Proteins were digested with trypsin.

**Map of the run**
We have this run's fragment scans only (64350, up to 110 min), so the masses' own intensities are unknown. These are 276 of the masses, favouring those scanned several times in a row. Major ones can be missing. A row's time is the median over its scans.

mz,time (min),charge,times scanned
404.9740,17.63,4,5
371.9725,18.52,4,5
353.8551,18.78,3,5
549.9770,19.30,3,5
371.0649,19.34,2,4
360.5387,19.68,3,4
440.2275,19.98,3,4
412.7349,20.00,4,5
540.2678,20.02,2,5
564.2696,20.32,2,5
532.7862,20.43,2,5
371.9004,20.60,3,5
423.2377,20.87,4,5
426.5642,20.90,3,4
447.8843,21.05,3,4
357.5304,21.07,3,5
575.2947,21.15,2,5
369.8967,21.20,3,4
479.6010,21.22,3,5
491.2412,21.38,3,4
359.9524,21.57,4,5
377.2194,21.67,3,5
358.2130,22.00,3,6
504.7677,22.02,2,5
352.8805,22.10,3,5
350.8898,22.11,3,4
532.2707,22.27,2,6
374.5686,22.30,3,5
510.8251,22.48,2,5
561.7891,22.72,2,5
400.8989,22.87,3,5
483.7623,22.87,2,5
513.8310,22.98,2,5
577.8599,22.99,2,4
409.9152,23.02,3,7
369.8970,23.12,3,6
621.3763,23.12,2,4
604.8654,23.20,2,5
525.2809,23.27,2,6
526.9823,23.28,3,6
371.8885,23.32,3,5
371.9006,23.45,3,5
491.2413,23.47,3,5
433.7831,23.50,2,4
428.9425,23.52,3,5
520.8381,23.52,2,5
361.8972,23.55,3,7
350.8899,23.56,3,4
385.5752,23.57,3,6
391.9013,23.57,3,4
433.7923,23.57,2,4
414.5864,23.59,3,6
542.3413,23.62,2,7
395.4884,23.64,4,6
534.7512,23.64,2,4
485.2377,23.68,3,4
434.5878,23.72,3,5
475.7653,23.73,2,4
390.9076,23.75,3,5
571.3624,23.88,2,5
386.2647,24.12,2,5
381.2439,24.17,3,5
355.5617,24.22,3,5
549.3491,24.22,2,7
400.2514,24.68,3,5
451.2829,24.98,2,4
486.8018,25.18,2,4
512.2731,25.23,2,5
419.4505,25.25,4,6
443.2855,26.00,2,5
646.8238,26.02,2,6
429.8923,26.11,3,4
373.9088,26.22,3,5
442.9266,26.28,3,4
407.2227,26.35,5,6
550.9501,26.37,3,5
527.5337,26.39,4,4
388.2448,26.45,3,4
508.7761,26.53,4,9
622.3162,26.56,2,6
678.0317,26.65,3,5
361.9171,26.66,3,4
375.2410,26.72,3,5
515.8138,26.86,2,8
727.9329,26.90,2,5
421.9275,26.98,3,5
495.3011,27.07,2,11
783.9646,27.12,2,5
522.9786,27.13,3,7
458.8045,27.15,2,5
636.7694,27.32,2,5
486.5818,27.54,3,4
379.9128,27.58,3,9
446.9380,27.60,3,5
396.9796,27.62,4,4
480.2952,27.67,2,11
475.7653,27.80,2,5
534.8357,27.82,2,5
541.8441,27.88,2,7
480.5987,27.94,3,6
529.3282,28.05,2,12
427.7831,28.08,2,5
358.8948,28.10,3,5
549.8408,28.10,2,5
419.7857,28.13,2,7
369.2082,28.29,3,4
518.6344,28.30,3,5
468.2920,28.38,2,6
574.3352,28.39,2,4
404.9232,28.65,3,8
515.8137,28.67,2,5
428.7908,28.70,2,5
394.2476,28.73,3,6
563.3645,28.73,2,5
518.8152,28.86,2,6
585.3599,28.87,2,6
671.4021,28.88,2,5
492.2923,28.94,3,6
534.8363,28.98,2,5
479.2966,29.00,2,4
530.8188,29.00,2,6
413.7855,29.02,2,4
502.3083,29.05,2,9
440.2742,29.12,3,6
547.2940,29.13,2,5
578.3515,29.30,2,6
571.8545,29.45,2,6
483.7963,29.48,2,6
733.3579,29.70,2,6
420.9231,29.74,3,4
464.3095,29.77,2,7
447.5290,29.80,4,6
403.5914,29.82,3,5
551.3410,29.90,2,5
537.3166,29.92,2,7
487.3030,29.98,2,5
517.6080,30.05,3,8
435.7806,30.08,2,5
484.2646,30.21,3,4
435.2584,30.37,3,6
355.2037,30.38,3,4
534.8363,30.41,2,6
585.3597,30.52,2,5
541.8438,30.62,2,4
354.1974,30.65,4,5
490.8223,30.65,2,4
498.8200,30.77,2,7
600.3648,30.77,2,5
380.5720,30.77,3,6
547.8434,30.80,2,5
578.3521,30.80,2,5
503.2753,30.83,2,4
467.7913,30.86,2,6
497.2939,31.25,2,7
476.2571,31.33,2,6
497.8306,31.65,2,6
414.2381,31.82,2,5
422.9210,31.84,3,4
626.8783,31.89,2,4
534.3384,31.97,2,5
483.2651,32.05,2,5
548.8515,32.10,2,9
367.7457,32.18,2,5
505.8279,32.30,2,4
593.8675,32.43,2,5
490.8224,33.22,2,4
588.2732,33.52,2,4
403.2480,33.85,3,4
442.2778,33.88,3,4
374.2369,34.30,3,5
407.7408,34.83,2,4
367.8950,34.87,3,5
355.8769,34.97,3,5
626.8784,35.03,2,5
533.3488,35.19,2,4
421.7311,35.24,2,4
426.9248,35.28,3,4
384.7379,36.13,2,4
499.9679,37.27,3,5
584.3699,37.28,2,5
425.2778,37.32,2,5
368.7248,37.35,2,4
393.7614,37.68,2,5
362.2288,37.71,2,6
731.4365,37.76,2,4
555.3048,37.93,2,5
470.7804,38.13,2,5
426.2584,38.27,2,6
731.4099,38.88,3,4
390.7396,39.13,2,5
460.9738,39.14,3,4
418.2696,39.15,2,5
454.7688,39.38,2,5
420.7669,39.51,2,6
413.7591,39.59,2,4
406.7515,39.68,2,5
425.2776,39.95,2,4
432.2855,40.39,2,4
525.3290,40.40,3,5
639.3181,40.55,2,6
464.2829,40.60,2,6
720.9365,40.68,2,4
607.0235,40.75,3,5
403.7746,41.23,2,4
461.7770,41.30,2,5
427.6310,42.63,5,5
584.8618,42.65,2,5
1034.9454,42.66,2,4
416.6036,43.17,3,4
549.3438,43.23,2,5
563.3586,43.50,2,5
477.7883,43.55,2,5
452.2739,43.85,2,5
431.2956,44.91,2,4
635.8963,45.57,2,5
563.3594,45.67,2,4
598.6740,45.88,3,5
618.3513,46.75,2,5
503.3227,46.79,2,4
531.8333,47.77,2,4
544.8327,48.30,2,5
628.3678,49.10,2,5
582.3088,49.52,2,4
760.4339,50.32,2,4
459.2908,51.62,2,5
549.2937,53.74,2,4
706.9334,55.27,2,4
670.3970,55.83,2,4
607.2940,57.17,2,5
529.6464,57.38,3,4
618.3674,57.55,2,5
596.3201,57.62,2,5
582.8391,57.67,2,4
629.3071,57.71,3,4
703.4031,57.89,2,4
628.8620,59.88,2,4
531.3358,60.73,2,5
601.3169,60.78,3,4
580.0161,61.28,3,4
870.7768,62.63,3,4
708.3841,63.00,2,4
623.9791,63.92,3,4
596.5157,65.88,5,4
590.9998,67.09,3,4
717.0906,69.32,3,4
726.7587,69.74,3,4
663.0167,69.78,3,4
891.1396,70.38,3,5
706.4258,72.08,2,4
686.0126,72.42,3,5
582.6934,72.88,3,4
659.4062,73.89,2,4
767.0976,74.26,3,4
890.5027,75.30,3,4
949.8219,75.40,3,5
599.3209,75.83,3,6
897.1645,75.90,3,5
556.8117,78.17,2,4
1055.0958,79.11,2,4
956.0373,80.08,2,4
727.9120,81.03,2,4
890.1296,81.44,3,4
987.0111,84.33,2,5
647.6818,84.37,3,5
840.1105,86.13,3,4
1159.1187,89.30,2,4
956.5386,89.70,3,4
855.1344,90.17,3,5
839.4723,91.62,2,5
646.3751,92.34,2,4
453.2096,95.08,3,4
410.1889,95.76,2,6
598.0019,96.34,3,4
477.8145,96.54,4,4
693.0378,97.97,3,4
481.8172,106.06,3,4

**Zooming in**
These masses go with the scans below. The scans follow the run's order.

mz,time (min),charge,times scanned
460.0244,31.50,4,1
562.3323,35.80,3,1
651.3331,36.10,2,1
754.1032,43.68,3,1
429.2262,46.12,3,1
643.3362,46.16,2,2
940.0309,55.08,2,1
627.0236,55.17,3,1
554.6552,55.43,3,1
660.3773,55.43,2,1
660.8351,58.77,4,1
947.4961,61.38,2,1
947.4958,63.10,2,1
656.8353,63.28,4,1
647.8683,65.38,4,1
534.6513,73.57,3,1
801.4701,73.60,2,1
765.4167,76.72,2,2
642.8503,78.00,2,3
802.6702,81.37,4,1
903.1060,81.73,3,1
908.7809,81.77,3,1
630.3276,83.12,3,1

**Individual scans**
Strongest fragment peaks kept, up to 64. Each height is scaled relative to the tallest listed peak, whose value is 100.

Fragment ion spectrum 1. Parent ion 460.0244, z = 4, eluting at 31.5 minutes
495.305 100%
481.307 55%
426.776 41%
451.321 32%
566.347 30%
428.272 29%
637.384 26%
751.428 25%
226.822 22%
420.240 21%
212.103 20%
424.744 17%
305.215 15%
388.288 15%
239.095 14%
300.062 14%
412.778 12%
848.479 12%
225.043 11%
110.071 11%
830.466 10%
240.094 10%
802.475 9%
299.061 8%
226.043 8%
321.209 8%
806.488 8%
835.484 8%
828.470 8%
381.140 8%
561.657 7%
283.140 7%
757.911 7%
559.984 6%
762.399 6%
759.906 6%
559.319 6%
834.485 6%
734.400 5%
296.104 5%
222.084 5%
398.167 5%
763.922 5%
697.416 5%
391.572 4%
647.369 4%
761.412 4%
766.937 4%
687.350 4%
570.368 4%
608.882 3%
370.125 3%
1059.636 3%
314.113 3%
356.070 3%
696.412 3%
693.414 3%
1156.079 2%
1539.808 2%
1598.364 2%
Peptide candidates: {"[+304.2071]-DK[+304.2071]HPNADK[+304.2071]": "99%"}
Assigned peaks: {"Imm-H": 110.071, "PN internal": 212.103, "PNA internal": 283.140, "whole tag": 305.215, "PNAD internal": 398.167, "b1": 420.240, "y5^2": 424.744, "b2^2": 426.776, "y1": 451.321, "b3^2": 495.305, "y2": 566.347, "K[+304.2071]H internal": 570.368, "y3": 637.384, "y4-NH3": 734.400, "y4": 751.428, "y5-H2O": 830.466, "y5": 848.479}

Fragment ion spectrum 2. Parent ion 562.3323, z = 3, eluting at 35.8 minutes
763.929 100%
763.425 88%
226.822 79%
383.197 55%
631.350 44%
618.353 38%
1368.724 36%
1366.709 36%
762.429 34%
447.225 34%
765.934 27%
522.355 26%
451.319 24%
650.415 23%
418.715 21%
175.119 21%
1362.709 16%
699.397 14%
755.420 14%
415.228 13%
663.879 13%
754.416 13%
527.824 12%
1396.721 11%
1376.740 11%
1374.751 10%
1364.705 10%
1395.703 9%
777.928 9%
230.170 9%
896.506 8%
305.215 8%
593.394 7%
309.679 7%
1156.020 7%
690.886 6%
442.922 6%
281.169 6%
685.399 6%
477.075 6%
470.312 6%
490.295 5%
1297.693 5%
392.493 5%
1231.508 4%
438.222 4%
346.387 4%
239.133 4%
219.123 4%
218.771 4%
Peptide candidates: {"[+304.2071]-TTK[+304.2071]DTNGALR": "75%"}
Assigned peaks: {"y1": 175.119, "whole tag": 305.215, "b3^2": 470.312, "b4^2": 527.824, "y6": 631.350, "b7^2": 663.879, "b8-NH3^2": 690.886, "b8^2": 699.397}

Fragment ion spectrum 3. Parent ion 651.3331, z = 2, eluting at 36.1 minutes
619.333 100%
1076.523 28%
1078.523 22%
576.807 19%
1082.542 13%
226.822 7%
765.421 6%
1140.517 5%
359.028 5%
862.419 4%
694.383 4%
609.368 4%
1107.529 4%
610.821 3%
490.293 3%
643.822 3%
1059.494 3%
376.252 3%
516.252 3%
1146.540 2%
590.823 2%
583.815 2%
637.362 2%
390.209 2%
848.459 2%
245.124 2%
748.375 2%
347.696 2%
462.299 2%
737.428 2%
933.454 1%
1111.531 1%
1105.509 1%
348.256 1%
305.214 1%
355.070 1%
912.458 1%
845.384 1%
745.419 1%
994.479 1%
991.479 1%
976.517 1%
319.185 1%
Peptide candidates: {"[+304.2071]-ANFGAM[+15.9949]QSR": "90%"}
Assigned peaks: {"y2-NH3": 245.124, "whole tag": 305.214, "a1": 348.256, "b1": 376.252, "y3": 390.209, "a2": 462.299, "b2": 490.293, "a3": 609.368, "precursor-CH4SO^2": 619.333, "b3": 637.362, "b4": 694.383, "a5": 737.428, "y7-CH4SO": 748.375, "b5": 765.421, "b6-CH4SO": 848.459, "y8-CH4SO": 862.419, "b6": 912.458, "b7-CH4SO": 976.517}

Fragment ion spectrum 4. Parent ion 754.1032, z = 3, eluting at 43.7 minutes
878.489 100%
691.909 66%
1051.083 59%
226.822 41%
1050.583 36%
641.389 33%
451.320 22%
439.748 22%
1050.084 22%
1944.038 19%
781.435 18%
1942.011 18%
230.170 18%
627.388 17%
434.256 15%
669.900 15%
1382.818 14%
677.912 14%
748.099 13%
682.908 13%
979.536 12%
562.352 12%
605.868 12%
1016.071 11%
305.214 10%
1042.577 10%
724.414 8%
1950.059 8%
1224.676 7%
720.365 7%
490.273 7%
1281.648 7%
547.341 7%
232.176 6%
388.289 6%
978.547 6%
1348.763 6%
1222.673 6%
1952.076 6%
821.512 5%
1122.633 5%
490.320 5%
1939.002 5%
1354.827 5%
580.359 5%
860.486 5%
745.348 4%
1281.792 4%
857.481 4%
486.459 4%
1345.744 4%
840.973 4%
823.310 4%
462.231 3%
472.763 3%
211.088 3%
Peptide candidates: {"[+304.2071]-EIK[+304.2071]GSSATPGGSEK[+304.2071]": "99%"}
Assigned peaks: {"whole tag": 305.214, "b1": 434.256, "y6^2": 439.748, "y1": 451.320, "y7^2": 490.273, "b3^2": 490.320, "b2": 547.341, "b5^2": 562.352, "y2": 580.359, "b6^2": 605.868, "b7^2": 641.389, "b8-H2O^2": 682.908, "b8^2": 691.909, "y4": 724.414, "precursor-H2O^3": 748.099, "y5": 781.435, "b12^2": 840.973, "y12^2": 857.481, "y6-H2O": 860.486, "y6": 878.489, "y7": 979.536, "y8": 1050.583, "y11": 1281.648, "b8": 1382.818}

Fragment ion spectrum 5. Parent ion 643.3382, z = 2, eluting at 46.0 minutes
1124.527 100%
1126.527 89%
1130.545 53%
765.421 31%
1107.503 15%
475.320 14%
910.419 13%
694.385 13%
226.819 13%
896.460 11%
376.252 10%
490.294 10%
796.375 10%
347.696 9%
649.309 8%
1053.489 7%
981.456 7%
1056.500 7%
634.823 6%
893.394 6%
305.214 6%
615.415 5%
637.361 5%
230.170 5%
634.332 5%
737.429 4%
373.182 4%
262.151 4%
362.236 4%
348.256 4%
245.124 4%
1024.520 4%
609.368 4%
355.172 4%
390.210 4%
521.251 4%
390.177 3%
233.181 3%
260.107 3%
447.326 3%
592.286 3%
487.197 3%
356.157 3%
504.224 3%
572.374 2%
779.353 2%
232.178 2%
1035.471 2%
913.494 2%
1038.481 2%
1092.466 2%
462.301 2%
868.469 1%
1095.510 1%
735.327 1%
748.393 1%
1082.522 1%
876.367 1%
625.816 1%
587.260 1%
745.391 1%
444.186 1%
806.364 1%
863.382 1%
Compared with scan 3, this peptide measures about 15.99 Da lighter. Recurring here: scan 3's b1, b2, b3, b4, b5 and y3. Shifted by that mass: that scan's b6 to 896.460.
Peptide candidates: {"[+304.2071]-ANFGAMQSR": "99%"}
Assigned peaks: {"y2-NH3": 245.124, "GAM internal": 260.107, "y2": 262.151, "whole tag": 305.214, "a1": 348.256, "y3-NH3": 373.182, "b1": 376.252, "y7-NH3^2": 390.177, "y3": 390.210, "a2": 462.301, "b2": 490.294, "y4-NH3": 504.224, "y4": 521.251, "y5": 592.286, "a3": 609.368, "precursor-H2O^2": 634.332, "precursor-NH3^2": 634.823, "b3": 637.361, "y6": 649.309, "b4": 694.385, "a5": 737.429, "b5-NH3": 748.393, "b5": 765.421, "y7-NH3": 779.353, "y7": 796.375, "a6": 868.469, "y8-NH3": 893.394, "b6": 896.460, "y8": 910.419, "b7": 1024.520}

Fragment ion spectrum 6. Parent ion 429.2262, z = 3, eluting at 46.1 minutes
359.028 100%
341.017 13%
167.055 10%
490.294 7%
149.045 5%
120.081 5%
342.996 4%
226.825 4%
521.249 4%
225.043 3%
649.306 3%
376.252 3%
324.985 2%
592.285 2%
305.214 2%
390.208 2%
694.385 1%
Same neutral mass as scan 5, at another charge and at about the same time. The peaks in common include that scan's b1, b2, b4, y3, y4, y5 and y6.
Peptide candidates: {"[+304.2071]-ANFGAMQSR": "99%"}
Assigned peaks: {"Imm-F": 120.081, "whole tag": 305.214, "b1": 376.252, "y3": 390.208, "b2": 490.294, "y4": 521.249, "y5": 592.285, "y6": 649.306, "b4": 694.385}

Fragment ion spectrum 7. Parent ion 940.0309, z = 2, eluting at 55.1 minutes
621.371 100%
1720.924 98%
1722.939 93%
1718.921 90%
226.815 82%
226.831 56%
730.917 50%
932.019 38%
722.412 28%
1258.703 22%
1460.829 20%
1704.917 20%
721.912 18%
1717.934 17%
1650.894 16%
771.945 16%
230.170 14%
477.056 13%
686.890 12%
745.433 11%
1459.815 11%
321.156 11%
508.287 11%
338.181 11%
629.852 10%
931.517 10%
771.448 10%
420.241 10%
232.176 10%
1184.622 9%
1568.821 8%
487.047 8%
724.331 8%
Peptide candidates: {"[+304.2071]-DK[+304.2071]YQDIAVYR": "99%"}
Assigned peaks: {"y2-NH3": 321.156, "y2": 338.181, "b1": 420.241, "y4": 508.287, "y5": 621.371, "b5^2": 629.852, "b7^2": 721.912, "b7^2 M+1": 722.412, "b8^2": 771.448, "b8^2 M+1": 771.945, "precursor-NH3^2": 931.517, "b5": 1258.703, "y9": 1459.815, "b9": 1704.917}

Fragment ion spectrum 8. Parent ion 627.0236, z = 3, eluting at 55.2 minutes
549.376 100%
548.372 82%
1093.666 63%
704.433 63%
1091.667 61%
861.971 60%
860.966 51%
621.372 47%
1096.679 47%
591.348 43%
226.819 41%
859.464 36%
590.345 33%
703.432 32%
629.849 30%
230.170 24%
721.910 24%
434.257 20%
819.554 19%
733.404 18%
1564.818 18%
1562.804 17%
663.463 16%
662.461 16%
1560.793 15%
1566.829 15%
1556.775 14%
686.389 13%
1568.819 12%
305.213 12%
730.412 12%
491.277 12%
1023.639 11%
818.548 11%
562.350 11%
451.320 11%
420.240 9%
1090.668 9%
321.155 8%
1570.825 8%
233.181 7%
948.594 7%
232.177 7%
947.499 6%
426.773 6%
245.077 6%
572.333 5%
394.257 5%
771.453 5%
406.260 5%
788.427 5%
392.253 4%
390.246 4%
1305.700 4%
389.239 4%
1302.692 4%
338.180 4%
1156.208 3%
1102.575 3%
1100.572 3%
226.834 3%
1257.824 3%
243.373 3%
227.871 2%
The same neutral mass as scan 7, in a different charge state and at about the same time. Shared peaks include that scan's b1, b5^2, b7^2, b8^2, y2 and y5.
Peptide candidates: {"[+304.2071]-DK[+304.2071]YQDIAVYR": "90%"}
Assigned peaks: {"whole tag": 305.213, "y2-NH3": 321.155, "y2": 338.180, "b1": 420.240, "b2^2": 426.773, "b4^2": 572.333, "y5": 621.372, "b5^2": 629.849, "b6^2": 686.389, "b7^2": 721.910, "y9^2": 730.412, "b8^2": 771.453}

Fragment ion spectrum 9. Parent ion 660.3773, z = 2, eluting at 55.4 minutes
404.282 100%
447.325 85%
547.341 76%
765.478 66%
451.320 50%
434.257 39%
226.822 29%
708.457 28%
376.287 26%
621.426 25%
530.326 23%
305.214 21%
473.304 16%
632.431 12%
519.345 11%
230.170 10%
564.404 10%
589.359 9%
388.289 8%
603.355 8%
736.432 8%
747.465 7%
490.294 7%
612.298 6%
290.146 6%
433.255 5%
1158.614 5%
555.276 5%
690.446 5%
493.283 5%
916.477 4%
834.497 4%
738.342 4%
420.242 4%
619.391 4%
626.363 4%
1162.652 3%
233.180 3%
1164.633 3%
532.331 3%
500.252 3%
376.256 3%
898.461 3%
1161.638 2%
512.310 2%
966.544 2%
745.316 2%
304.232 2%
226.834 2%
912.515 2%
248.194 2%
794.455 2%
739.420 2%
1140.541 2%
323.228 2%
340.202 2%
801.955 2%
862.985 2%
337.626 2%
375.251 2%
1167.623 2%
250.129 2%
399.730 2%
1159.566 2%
Peptide candidates: {"[+304.2071]-VC[+47.9847]GSGLK[+304.2071]": "90%"}
Assigned peaks: {"whole tag": 305.214, "a1": 376.287, "b1": 404.282, "y1": 451.320, "b2": 555.276, "y2": 564.404, "b3": 612.298, "y3": 621.426, "y4-H2O": 690.446, "y4": 708.457, "b5-H2O": 738.342, "y5-H2O": 747.465, "y5": 765.478, "y6-H2O": 898.461, "y6": 916.477}

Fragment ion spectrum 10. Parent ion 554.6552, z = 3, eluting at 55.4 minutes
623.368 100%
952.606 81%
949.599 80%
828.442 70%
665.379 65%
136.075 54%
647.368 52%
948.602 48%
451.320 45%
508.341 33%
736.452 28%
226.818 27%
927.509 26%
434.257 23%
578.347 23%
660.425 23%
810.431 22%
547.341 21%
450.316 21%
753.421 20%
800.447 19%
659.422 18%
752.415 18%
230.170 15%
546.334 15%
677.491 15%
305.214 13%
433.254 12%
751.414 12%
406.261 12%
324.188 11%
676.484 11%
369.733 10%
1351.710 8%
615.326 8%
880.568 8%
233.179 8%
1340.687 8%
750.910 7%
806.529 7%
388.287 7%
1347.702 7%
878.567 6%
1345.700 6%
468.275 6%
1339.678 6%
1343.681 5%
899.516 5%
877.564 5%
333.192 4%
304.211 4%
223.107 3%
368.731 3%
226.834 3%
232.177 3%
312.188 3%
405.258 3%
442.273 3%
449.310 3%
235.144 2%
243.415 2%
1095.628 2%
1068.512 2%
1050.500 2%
Peptide candidates: {"[+304.2071]-YVVEEMRK[+304.2071]": "90%"}
Assigned peaks: {"Imm-Y": 136.075, "y2^2": 304.211, "whole tag": 305.214, "y3^2": 369.733, "y4^2": 434.257, "y1": 451.320, "b1": 468.275, "y6": 1095.628}

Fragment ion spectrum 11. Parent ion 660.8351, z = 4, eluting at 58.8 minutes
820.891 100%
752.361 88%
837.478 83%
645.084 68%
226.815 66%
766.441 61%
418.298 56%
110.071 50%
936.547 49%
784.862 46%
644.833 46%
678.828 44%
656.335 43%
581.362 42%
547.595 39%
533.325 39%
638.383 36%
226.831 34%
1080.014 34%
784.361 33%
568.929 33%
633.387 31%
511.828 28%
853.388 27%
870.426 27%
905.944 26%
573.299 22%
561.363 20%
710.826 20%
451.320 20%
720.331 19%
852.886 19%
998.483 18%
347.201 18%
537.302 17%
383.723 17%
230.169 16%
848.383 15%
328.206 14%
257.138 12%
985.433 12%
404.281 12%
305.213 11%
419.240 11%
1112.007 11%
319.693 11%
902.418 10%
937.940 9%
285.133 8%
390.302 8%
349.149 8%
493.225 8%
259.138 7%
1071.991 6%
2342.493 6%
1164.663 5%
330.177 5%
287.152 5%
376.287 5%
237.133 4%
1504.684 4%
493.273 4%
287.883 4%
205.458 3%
Peptide candidates: {"[+304.2071]-IYGQAVHFVNTRDDM[+15.9949]PEATR": "99%"}
Assigned peaks: {"Imm-H": 110.071, "y2-NH3": 259.138, "y5^2": 287.152, "whole tag": 305.213, "y3-NH3": 330.177, "y3": 347.201, "YGQ internal": 349.149, "a1": 390.302, "b1": 418.298, "b7^2": 537.302, "y14^3": 568.929, "y5": 573.299, "b2": 581.362, "b3": 638.383, "precursor-CH4SO^4": 644.833, "precursor-CH4SO^4 M+1": 645.084, "precursor-H2O^4": 656.335, "y12-CH4SO^2": 678.828, "y12^2": 710.826, "y6": 720.331, "y13-CH4SO^2": 752.361, "b4": 766.441, "y13^2": 784.361, "y13^2 M+1": 784.862, "y14-CH4SO^2": 820.891, "b5": 837.478, "y14^2": 852.886, "y14^2 M+1": 853.388, "y15-CH4SO^2": 870.426, "y15^2": 902.418, "y16-CH4SO^2": 905.944, "b6": 936.547, "y16^2": 937.940, "y19-CH4SO^2": 1080.014, "y19^2": 1112.007}

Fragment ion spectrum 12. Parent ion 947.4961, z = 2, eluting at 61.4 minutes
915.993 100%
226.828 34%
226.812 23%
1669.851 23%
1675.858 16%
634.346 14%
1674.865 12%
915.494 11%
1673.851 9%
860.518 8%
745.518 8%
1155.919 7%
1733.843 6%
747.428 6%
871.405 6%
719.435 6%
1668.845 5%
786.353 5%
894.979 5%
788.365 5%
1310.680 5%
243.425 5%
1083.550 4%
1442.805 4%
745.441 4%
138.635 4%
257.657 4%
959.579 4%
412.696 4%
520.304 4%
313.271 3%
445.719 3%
Peptide candidates: {"[+304.2071]-GSANILVM[+15.9949]PNMEAAR": "85%"}
Assigned peaks: {"b3": 520.304, "b4": 634.346, "a5": 719.435, "b5": 747.428, "y7": 788.365, "b6": 860.518, "y8-CH4SO": 871.405, "precursor-CH4SO^2": 915.494, "b7": 959.579, "y10-CH4SO": 1083.550, "y12-CH4SO": 1310.680}

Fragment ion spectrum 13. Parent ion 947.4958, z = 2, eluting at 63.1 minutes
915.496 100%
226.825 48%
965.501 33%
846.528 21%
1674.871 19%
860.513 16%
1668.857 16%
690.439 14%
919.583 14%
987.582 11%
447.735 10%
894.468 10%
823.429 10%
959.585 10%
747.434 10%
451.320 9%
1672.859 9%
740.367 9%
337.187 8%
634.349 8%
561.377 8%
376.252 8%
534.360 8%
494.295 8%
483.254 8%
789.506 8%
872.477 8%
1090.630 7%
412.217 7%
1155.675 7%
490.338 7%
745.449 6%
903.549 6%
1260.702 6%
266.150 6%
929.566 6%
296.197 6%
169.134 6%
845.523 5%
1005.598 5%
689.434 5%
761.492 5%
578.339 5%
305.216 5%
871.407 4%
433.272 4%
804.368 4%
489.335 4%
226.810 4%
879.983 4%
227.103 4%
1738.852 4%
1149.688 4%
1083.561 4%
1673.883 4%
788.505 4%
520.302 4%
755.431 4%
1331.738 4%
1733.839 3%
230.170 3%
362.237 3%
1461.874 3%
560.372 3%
The same precursor as scan 12, but 2 min later. A modification may sit on another residue here, which would move the fragments between the two sites. Shared peaks include scan 12's b3, b4, b5, b6 and b7.
Peptide candidates: {"[+304.2071]-GSANILVMPNM[+15.9949]EAAR": "90%"}
Assigned peaks: {"whole tag": 305.216, "b1": 362.237, "b3": 520.302, "b4": 634.349, "y7-CH4SO": 740.367, "b5": 747.434, "y7": 804.368, "b6": 860.513, "y8-CH4SO": 871.407, "precursor-CH4SO^2": 915.496, "b7": 959.585, "y10-CH4SO": 1083.561, "b8": 1090.630}

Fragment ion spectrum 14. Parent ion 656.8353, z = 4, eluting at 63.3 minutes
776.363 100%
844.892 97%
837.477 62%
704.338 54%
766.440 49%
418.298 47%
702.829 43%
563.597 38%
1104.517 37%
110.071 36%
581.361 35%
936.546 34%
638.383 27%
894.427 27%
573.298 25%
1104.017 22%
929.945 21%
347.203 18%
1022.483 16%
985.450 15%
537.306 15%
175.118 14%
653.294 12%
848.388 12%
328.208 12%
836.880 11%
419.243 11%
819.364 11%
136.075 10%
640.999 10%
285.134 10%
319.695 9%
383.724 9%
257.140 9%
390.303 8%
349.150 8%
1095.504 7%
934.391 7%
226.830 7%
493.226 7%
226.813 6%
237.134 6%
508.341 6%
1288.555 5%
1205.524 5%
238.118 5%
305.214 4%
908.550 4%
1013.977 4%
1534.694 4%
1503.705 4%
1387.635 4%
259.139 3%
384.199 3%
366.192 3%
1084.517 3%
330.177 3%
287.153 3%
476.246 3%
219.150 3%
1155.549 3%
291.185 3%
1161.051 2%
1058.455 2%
Against scan 11, the neutral mass is about 16.00 Da lighter. Recurring here: scan 11's b3, b4, b5, b6, b7^2, y3, y5 and y5^2. Moved by the same mass, divided by the ion's charge: that scan's y6 to 704.338, y12^2 to 702.829, y13^2 to 776.363, y14^2 to 844.892, y14^3 to 563.597.
Peptide candidates: {"[+304.2071]-IYGQAVHFVNTRDDMPEATR": "99%"}
Assigned peaks: {"Imm-H": 110.071, "Imm-Y": 136.075, "y1": 175.118, "VH internal": 237.134, "HF-CO internal": 257.140, "y2-NH3": 259.139, "HF internal": 285.134, "y5^2": 287.153, "whole tag": 305.214, "y3-NH3": 330.177, "y3": 347.203, "YGQ internal": 349.150, "VHF internal": 384.199, "a1": 390.303, "b1": 418.298, "y4": 476.246, "b7^2": 537.306, "y14^3": 563.597, "y5": 573.298, "b2": 581.361, "b3": 638.383, "b14^3": 640.999, "y11^2": 653.294, "y12^2": 702.829, "y6": 704.338, "b4": 766.440, "y13^2": 776.363, "y7": 819.364, "b5": 837.477, "y14^2": 844.892, "y15^2": 894.427, "a6": 908.550, "y16^2": 929.945, "y8": 934.391, "b6": 936.546, "y18-NH3^2": 1013.977, "y18^2": 1022.483, "y19-NH3^2": 1095.504, "y19^2": 1104.017, "y19^2 M+1": 1104.517, "y11-NH3": 1288.555, "y12-NH3": 1387.635, "y13-NH3": 1534.694}

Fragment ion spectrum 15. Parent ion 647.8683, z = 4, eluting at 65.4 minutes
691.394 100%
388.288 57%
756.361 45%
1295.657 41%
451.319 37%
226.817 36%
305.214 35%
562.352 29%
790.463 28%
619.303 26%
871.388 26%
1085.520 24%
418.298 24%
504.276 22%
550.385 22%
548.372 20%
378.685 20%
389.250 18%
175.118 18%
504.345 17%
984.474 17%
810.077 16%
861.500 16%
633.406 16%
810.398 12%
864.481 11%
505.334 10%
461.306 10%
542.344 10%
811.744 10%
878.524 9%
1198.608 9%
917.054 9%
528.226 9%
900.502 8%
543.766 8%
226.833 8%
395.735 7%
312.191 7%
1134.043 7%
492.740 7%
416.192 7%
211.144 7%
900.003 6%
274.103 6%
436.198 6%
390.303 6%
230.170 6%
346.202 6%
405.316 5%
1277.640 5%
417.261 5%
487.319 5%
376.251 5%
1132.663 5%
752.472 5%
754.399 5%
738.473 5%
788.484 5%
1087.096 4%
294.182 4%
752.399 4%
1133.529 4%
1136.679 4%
Peptide candidates: {"[+304.2071]-ISGEVAK[+304.2071]PLTLDHDDLTR": "99%"}
Assigned peaks: {"y1": 175.118, "PL internal": 211.144, "SGE internal": 274.103, "PLT-H2O internal": 294.182, "whole tag": 305.214, "PLT internal": 312.191, "y6^2": 378.685, "y3": 389.250, "a1": 390.303, "b1": 418.298, "y7^2": 436.198, "b2-H2O": 487.319, "y8^2": 492.740, "y4": 504.276, "AK[+304.2071] internal": 504.345, "b2": 505.334, "b3": 562.352, "y5": 619.303, "b4": 691.394, "b9^2": 752.472, "y6": 756.361, "b5": 790.463, "b6": 861.500, "y12^2": 864.481, "y7": 871.388, "y13^2": 900.003, "y13^2 M+1": 900.502, "b12^2": 917.054, "y8": 984.474, "y9": 1085.520, "y10": 1198.608, "y11-H2O": 1277.640, "y11": 1295.657}

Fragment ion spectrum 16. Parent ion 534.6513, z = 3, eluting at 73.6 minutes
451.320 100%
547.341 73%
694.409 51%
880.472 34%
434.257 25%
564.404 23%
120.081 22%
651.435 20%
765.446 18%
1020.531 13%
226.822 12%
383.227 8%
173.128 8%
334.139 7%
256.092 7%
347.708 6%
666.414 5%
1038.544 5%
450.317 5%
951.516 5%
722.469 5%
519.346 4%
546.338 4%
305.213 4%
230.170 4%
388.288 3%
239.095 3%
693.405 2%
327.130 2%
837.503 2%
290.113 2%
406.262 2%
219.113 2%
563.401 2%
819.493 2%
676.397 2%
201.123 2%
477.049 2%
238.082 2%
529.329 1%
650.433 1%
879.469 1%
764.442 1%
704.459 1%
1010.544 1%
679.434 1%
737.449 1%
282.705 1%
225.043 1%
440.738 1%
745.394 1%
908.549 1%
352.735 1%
Peptide candidates: {"[+304.2071]-ELFADASIK[+304.2071]": "99%"}
Assigned peaks: {"Imm-F": 120.081, "SI-CO internal": 173.128, "SI internal": 201.123, "FA internal": 219.113, "y2^2": 282.705, "whole tag": 305.213, "FAD internal": 334.139, "y4-H2O^2": 352.735, "a1": 406.262, "b1": 434.257, "y1": 451.320, "a2": 519.346, "b2-H2O": 529.329, "b2": 547.341, "y2": 564.404, "y3": 651.435, "a3": 666.414, "b3-H2O": 676.397, "b3": 694.409, "y4-H2O": 704.459, "y4": 722.469, "a4": 737.449, "b4": 765.446, "y5-H2O": 819.493, "y5": 837.503, "b5": 880.472, "b6": 951.516, "a7": 1010.544, "b7-H2O": 1020.531, "b7": 1038.544}

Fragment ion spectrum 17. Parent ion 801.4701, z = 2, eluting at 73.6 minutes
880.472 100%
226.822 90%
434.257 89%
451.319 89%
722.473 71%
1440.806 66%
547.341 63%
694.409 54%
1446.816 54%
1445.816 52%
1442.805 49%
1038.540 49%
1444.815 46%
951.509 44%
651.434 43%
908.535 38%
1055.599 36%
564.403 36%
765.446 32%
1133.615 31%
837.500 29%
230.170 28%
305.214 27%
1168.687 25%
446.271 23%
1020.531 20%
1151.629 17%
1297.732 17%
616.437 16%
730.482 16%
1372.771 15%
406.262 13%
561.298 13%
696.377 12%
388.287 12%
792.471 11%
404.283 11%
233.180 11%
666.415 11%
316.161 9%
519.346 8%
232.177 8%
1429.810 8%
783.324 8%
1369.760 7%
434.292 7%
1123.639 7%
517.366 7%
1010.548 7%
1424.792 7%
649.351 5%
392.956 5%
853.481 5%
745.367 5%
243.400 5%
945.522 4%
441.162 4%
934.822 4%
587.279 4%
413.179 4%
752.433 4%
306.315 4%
The same neutral mass as scan 16, at another charge and at about the same time. Recurring here: that scan's b5, b6, b7, y1, y2, y3, y4 and y5.
Peptide candidates: {"[+304.2071]-ELFADASIK[+304.2071]": "99%"}
Assigned peaks: {"whole tag": 305.214, "a1": 406.262, "b1": 434.257, "y1-NH3": 434.292, "y1": 451.319, "a2": 519.346, "b2": 547.341, "y2": 564.403, "y3": 651.434, "a3": 666.415, "b3": 694.409, "y4": 722.473, "b4": 765.446, "precursor-H2O^2": 792.471, "y5": 837.500, "b5": 880.472, "y6": 908.535, "b6": 951.509, "a7": 1010.548, "b7-H2O": 1020.531, "b7": 1038.540, "y7": 1055.599, "b8-H2O": 1133.615, "b8": 1151.629, "y8": 1168.687}

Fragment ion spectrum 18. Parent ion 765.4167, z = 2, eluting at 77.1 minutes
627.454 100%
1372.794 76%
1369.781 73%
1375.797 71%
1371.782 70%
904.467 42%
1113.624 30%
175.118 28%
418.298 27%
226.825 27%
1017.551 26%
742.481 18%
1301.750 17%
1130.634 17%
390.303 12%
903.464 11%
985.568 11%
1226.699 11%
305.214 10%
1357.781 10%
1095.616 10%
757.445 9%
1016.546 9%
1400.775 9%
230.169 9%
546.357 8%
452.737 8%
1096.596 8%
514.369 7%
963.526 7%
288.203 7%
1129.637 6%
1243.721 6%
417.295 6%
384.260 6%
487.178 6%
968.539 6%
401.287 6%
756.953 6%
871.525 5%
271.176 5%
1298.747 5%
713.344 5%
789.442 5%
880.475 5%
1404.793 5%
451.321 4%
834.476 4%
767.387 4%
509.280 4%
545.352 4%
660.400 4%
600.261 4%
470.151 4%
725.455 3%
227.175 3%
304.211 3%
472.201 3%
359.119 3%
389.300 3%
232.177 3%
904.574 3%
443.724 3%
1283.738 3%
Peptide candidates: {"[+304.2071]-FDEAIVNYVR": "65%"}
Assigned peaks: {"y1": 175.118, "whole tag": 305.214, "b4": 767.387, "y7": 834.476, "b5": 880.475, "y8": 963.526}
Probably mixed in: [+304.2071]-IQNEDLIILR (2+, m/z 765.96): y2 288.203, y3 401.287, y4 514.369, b2 546.357, y5 627.454, b3 660.400, y6 742.481, b4 789.442, y7 871.525, b5 904.467, y8 985.568, b6 1017.551, y9 1113.624, b7 1130.634, b8 1243.721

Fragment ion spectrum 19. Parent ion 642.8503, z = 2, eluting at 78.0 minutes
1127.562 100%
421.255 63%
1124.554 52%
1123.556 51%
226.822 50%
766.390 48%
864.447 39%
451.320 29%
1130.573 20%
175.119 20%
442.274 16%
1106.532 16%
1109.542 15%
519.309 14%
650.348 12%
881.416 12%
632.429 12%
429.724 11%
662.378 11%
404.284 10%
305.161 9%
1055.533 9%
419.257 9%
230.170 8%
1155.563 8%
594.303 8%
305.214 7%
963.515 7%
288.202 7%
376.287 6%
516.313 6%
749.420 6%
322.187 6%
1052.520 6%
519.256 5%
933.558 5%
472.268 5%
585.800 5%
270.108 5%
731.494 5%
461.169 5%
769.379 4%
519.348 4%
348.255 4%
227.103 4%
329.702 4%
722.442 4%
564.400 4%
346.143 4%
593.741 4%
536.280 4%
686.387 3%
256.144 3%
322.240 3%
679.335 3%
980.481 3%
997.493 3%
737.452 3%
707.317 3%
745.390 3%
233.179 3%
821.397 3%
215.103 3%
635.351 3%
Peptide candidates: {"[+304.2071]-VDMVDVFR": "99%"}
Assigned peaks: {"y1": 175.119, "y2-NH3": 305.161, "whole tag": 305.214, "y2": 322.187, "DMV internal": 346.143, "a1": 376.287, "b1": 404.284, "y3": 421.255, "DMVD internal": 461.169, "y4-NH3": 519.256, "b2": 519.309, "y4": 536.280, "y5": 635.351, "b3": 650.348, "b4": 749.420, "y6": 766.390, "b5": 864.447, "y7": 881.416, "b6": 963.515}

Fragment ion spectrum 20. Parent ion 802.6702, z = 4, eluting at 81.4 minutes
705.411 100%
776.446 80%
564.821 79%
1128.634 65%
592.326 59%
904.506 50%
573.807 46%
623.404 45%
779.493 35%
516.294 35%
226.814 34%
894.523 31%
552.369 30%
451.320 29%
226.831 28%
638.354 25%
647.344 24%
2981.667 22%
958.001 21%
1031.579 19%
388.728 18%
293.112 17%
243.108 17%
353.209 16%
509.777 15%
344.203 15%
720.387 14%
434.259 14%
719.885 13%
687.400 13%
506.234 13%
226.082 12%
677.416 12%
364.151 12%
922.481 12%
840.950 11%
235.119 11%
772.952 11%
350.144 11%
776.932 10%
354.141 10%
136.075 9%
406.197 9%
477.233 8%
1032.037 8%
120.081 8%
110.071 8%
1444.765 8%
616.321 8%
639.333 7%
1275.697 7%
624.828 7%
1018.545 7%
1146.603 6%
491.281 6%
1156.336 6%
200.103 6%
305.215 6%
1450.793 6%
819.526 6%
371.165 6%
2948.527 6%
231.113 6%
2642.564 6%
Peptide candidates: {"[+304.2071]-EGTLAQNQFAYELYFPHN[+0.9840]GVATK[+304.2071]": "99%"}
Assigned peaks: {"Imm-H": 110.071, "Imm-F": 120.081, "Imm-Y": 136.075, "AQ internal": 200.103, "PH internal": 235.119, "QN internal": 243.108, "YE internal": 293.112, "whole tag": 305.215, "PHN[+0.9840] internal": 350.144, "AYE internal": 364.151, "QNQ internal": 371.165, "YEL internal": 406.197, "b1": 434.259, "y1": 451.320, "AYEL internal": 477.233, "b2": 491.281, "PHN[+0.9840]GV internal": 506.234, "y7^2": 516.294, "y2": 552.369, "y8^2": 564.821, "b3": 592.326, "y3": 623.404, "y9^2": 638.354, "a4": 677.416, "b4-H2O": 687.400, "b4": 705.411, "y10^2": 719.885, "y10^2 M+1": 720.387, "b5": 776.446, "y5": 779.493, "y12^2": 840.950, "y6": 894.523, "b6": 904.506, "y13^2": 922.481, "y14^2": 958.001, "b7": 1018.545, "y7": 1031.579, "y8": 1128.634, "b8": 1146.603, "y9": 1275.697}

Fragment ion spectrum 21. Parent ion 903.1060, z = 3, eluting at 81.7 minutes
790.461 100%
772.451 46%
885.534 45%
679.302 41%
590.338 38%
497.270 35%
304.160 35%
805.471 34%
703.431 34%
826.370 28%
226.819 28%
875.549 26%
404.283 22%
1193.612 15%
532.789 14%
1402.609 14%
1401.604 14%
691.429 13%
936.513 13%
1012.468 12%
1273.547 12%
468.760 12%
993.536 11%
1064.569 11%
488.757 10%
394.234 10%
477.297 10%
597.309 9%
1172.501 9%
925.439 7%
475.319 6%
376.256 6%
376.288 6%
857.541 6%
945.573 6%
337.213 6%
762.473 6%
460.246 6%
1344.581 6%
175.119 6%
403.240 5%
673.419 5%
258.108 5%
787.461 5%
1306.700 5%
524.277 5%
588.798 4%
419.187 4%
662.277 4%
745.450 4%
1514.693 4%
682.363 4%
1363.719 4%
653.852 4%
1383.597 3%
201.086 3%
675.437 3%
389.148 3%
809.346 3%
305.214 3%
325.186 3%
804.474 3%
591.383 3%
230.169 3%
Peptide candidates: {"[+304.2071]-ATITNMGAELGATC[+57.0215]SVFPYDER": "99%"}
Assigned peaks: {"y1": 175.119, "GAE internal": 258.108, "y2": 304.160, "whole tag": 305.214, "MGAE internal": 389.148, "y3": 419.187, "b2": 477.297, "y5-NH3": 662.277, "b4-H2O": 673.419, "y5": 679.302, "b4": 691.429, "b5-H2O": 787.461, "b5": 805.471, "y6-NH3": 809.346, "y6": 826.370, "y7": 925.439, "b6": 936.513, "b7": 993.536, "y8": 1012.468, "b8": 1064.569, "y9": 1172.501, "b9": 1193.612, "y10": 1273.547, "b10": 1306.700, "y11": 1344.581, "b11": 1363.719, "y12-H2O": 1383.597, "y12": 1401.604, "y12 M+1": 1402.609, "y13": 1514.693}

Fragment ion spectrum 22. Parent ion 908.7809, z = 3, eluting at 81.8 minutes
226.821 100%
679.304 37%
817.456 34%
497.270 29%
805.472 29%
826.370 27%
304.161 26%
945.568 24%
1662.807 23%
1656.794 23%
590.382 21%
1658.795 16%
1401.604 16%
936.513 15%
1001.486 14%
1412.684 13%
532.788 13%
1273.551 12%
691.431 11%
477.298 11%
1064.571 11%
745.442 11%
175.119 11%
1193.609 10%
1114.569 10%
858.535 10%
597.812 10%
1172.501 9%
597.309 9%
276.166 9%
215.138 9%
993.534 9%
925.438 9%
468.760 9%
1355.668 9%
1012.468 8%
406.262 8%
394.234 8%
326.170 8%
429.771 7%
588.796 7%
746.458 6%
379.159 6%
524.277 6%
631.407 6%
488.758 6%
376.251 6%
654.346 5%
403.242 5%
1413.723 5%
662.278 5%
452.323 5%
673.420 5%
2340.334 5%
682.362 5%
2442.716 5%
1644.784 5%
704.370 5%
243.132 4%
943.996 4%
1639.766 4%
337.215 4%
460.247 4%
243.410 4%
Peptide candidates: {"[+304.2071]-ATITNM[+15.9949]GAELGATC[+57.0215]SVFPYDER with an M+1 precursor": "90%"}
Assigned peaks: {"y1": 175.119, "y2": 304.161, "b1": 376.251, "b2": 477.298, "b3": 590.382, "y5-NH3": 662.278, "b4-H2O": 673.420, "y5": 679.304, "b4": 691.431, "b5": 805.472, "y6": 826.370, "y7": 925.438, "y8": 1012.468, "y9": 1172.501, "y10": 1273.551, "y12": 1401.604}

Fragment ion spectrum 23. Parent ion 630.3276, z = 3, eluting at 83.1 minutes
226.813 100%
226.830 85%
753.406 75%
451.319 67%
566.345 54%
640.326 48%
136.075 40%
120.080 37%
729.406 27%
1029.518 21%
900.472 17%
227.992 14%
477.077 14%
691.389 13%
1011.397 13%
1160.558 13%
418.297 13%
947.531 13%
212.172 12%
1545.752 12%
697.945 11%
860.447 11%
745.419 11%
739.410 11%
Peptide candidates: {"[+304.2071]-YGN[+0.9840]LFEMYDK[+304.2071]": "95%"}
Assigned peaks: {"Imm-F": 120.080, "Imm-Y": 136.075, "y1": 451.319, "y2": 566.345, "b3": 640.326, "y3": 729.406, "b4": 753.406, "y4": 860.447, "b5": 900.472, "b6": 1029.518, "b7": 1160.558}

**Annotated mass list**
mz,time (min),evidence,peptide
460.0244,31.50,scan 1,[+304.2071]-DK[+304.2071]HPNADK[+304.2071]
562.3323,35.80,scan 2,[+304.2071]-TTK[+304.2071]DTNGALR (uncertain)
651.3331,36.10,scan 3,[+304.2071]-ANFGAM[+15.9949]QSR
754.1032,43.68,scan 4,[+304.2071]-EIK[+304.2071]GSSATPGGSEK[+304.2071]
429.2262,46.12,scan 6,[+304.2071]-ANFGAMQSR
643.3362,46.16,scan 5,[+304.2071]-ANFGAMQSR
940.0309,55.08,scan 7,[+304.2071]-DK[+304.2071]YQDIAVYR
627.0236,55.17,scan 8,[+304.2071]-DK[+304.2071]YQDIAVYR
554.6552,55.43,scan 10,[+304.2071]-YVVEEMRK[+304.2071]
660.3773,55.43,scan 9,[+304.2071]-VC[+47.9847]GSGLK[+304.2071]
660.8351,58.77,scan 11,[+304.2071]-IYGQAVHFVNTRDDM[+15.9949]PEATR
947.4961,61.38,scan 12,[+304.2071]-GSANILVM[+15.9949]PNMEAAR
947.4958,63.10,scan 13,[+304.2071]-GSANILVMPNM[+15.9949]EAAR
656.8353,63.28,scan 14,[+304.2071]-IYGQAVHFVNTRDDMPEATR
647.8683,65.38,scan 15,[+304.2071]-ISGEVAK[+304.2071]PLTLDHDDLTR
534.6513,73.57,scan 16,[+304.2071]-ELFADASIK[+304.2071]
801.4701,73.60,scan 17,[+304.2071]-ELFADASIK[+304.2071]
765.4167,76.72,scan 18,[+304.2071]-FDEAIVNYVR (uncertain)
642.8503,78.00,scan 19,[+304.2071]-VDMVDVFR
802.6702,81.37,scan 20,[+304.2071]-EGTLAQNQFAYELYFPHN[+0.9840]GVATK[+304.2071]
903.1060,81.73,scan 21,[+304.2071]-ATITNMGAELGATC[+57.0215]SVFPYDER
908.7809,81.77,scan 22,[+304.2071]-ATITNM[+15.9949]GAELGATC[+57.0215]SVFPYDER with an M+1 precursor
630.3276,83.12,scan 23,[+304.2071]-YGN[+0.9840]LFEMYDK[+304.2071]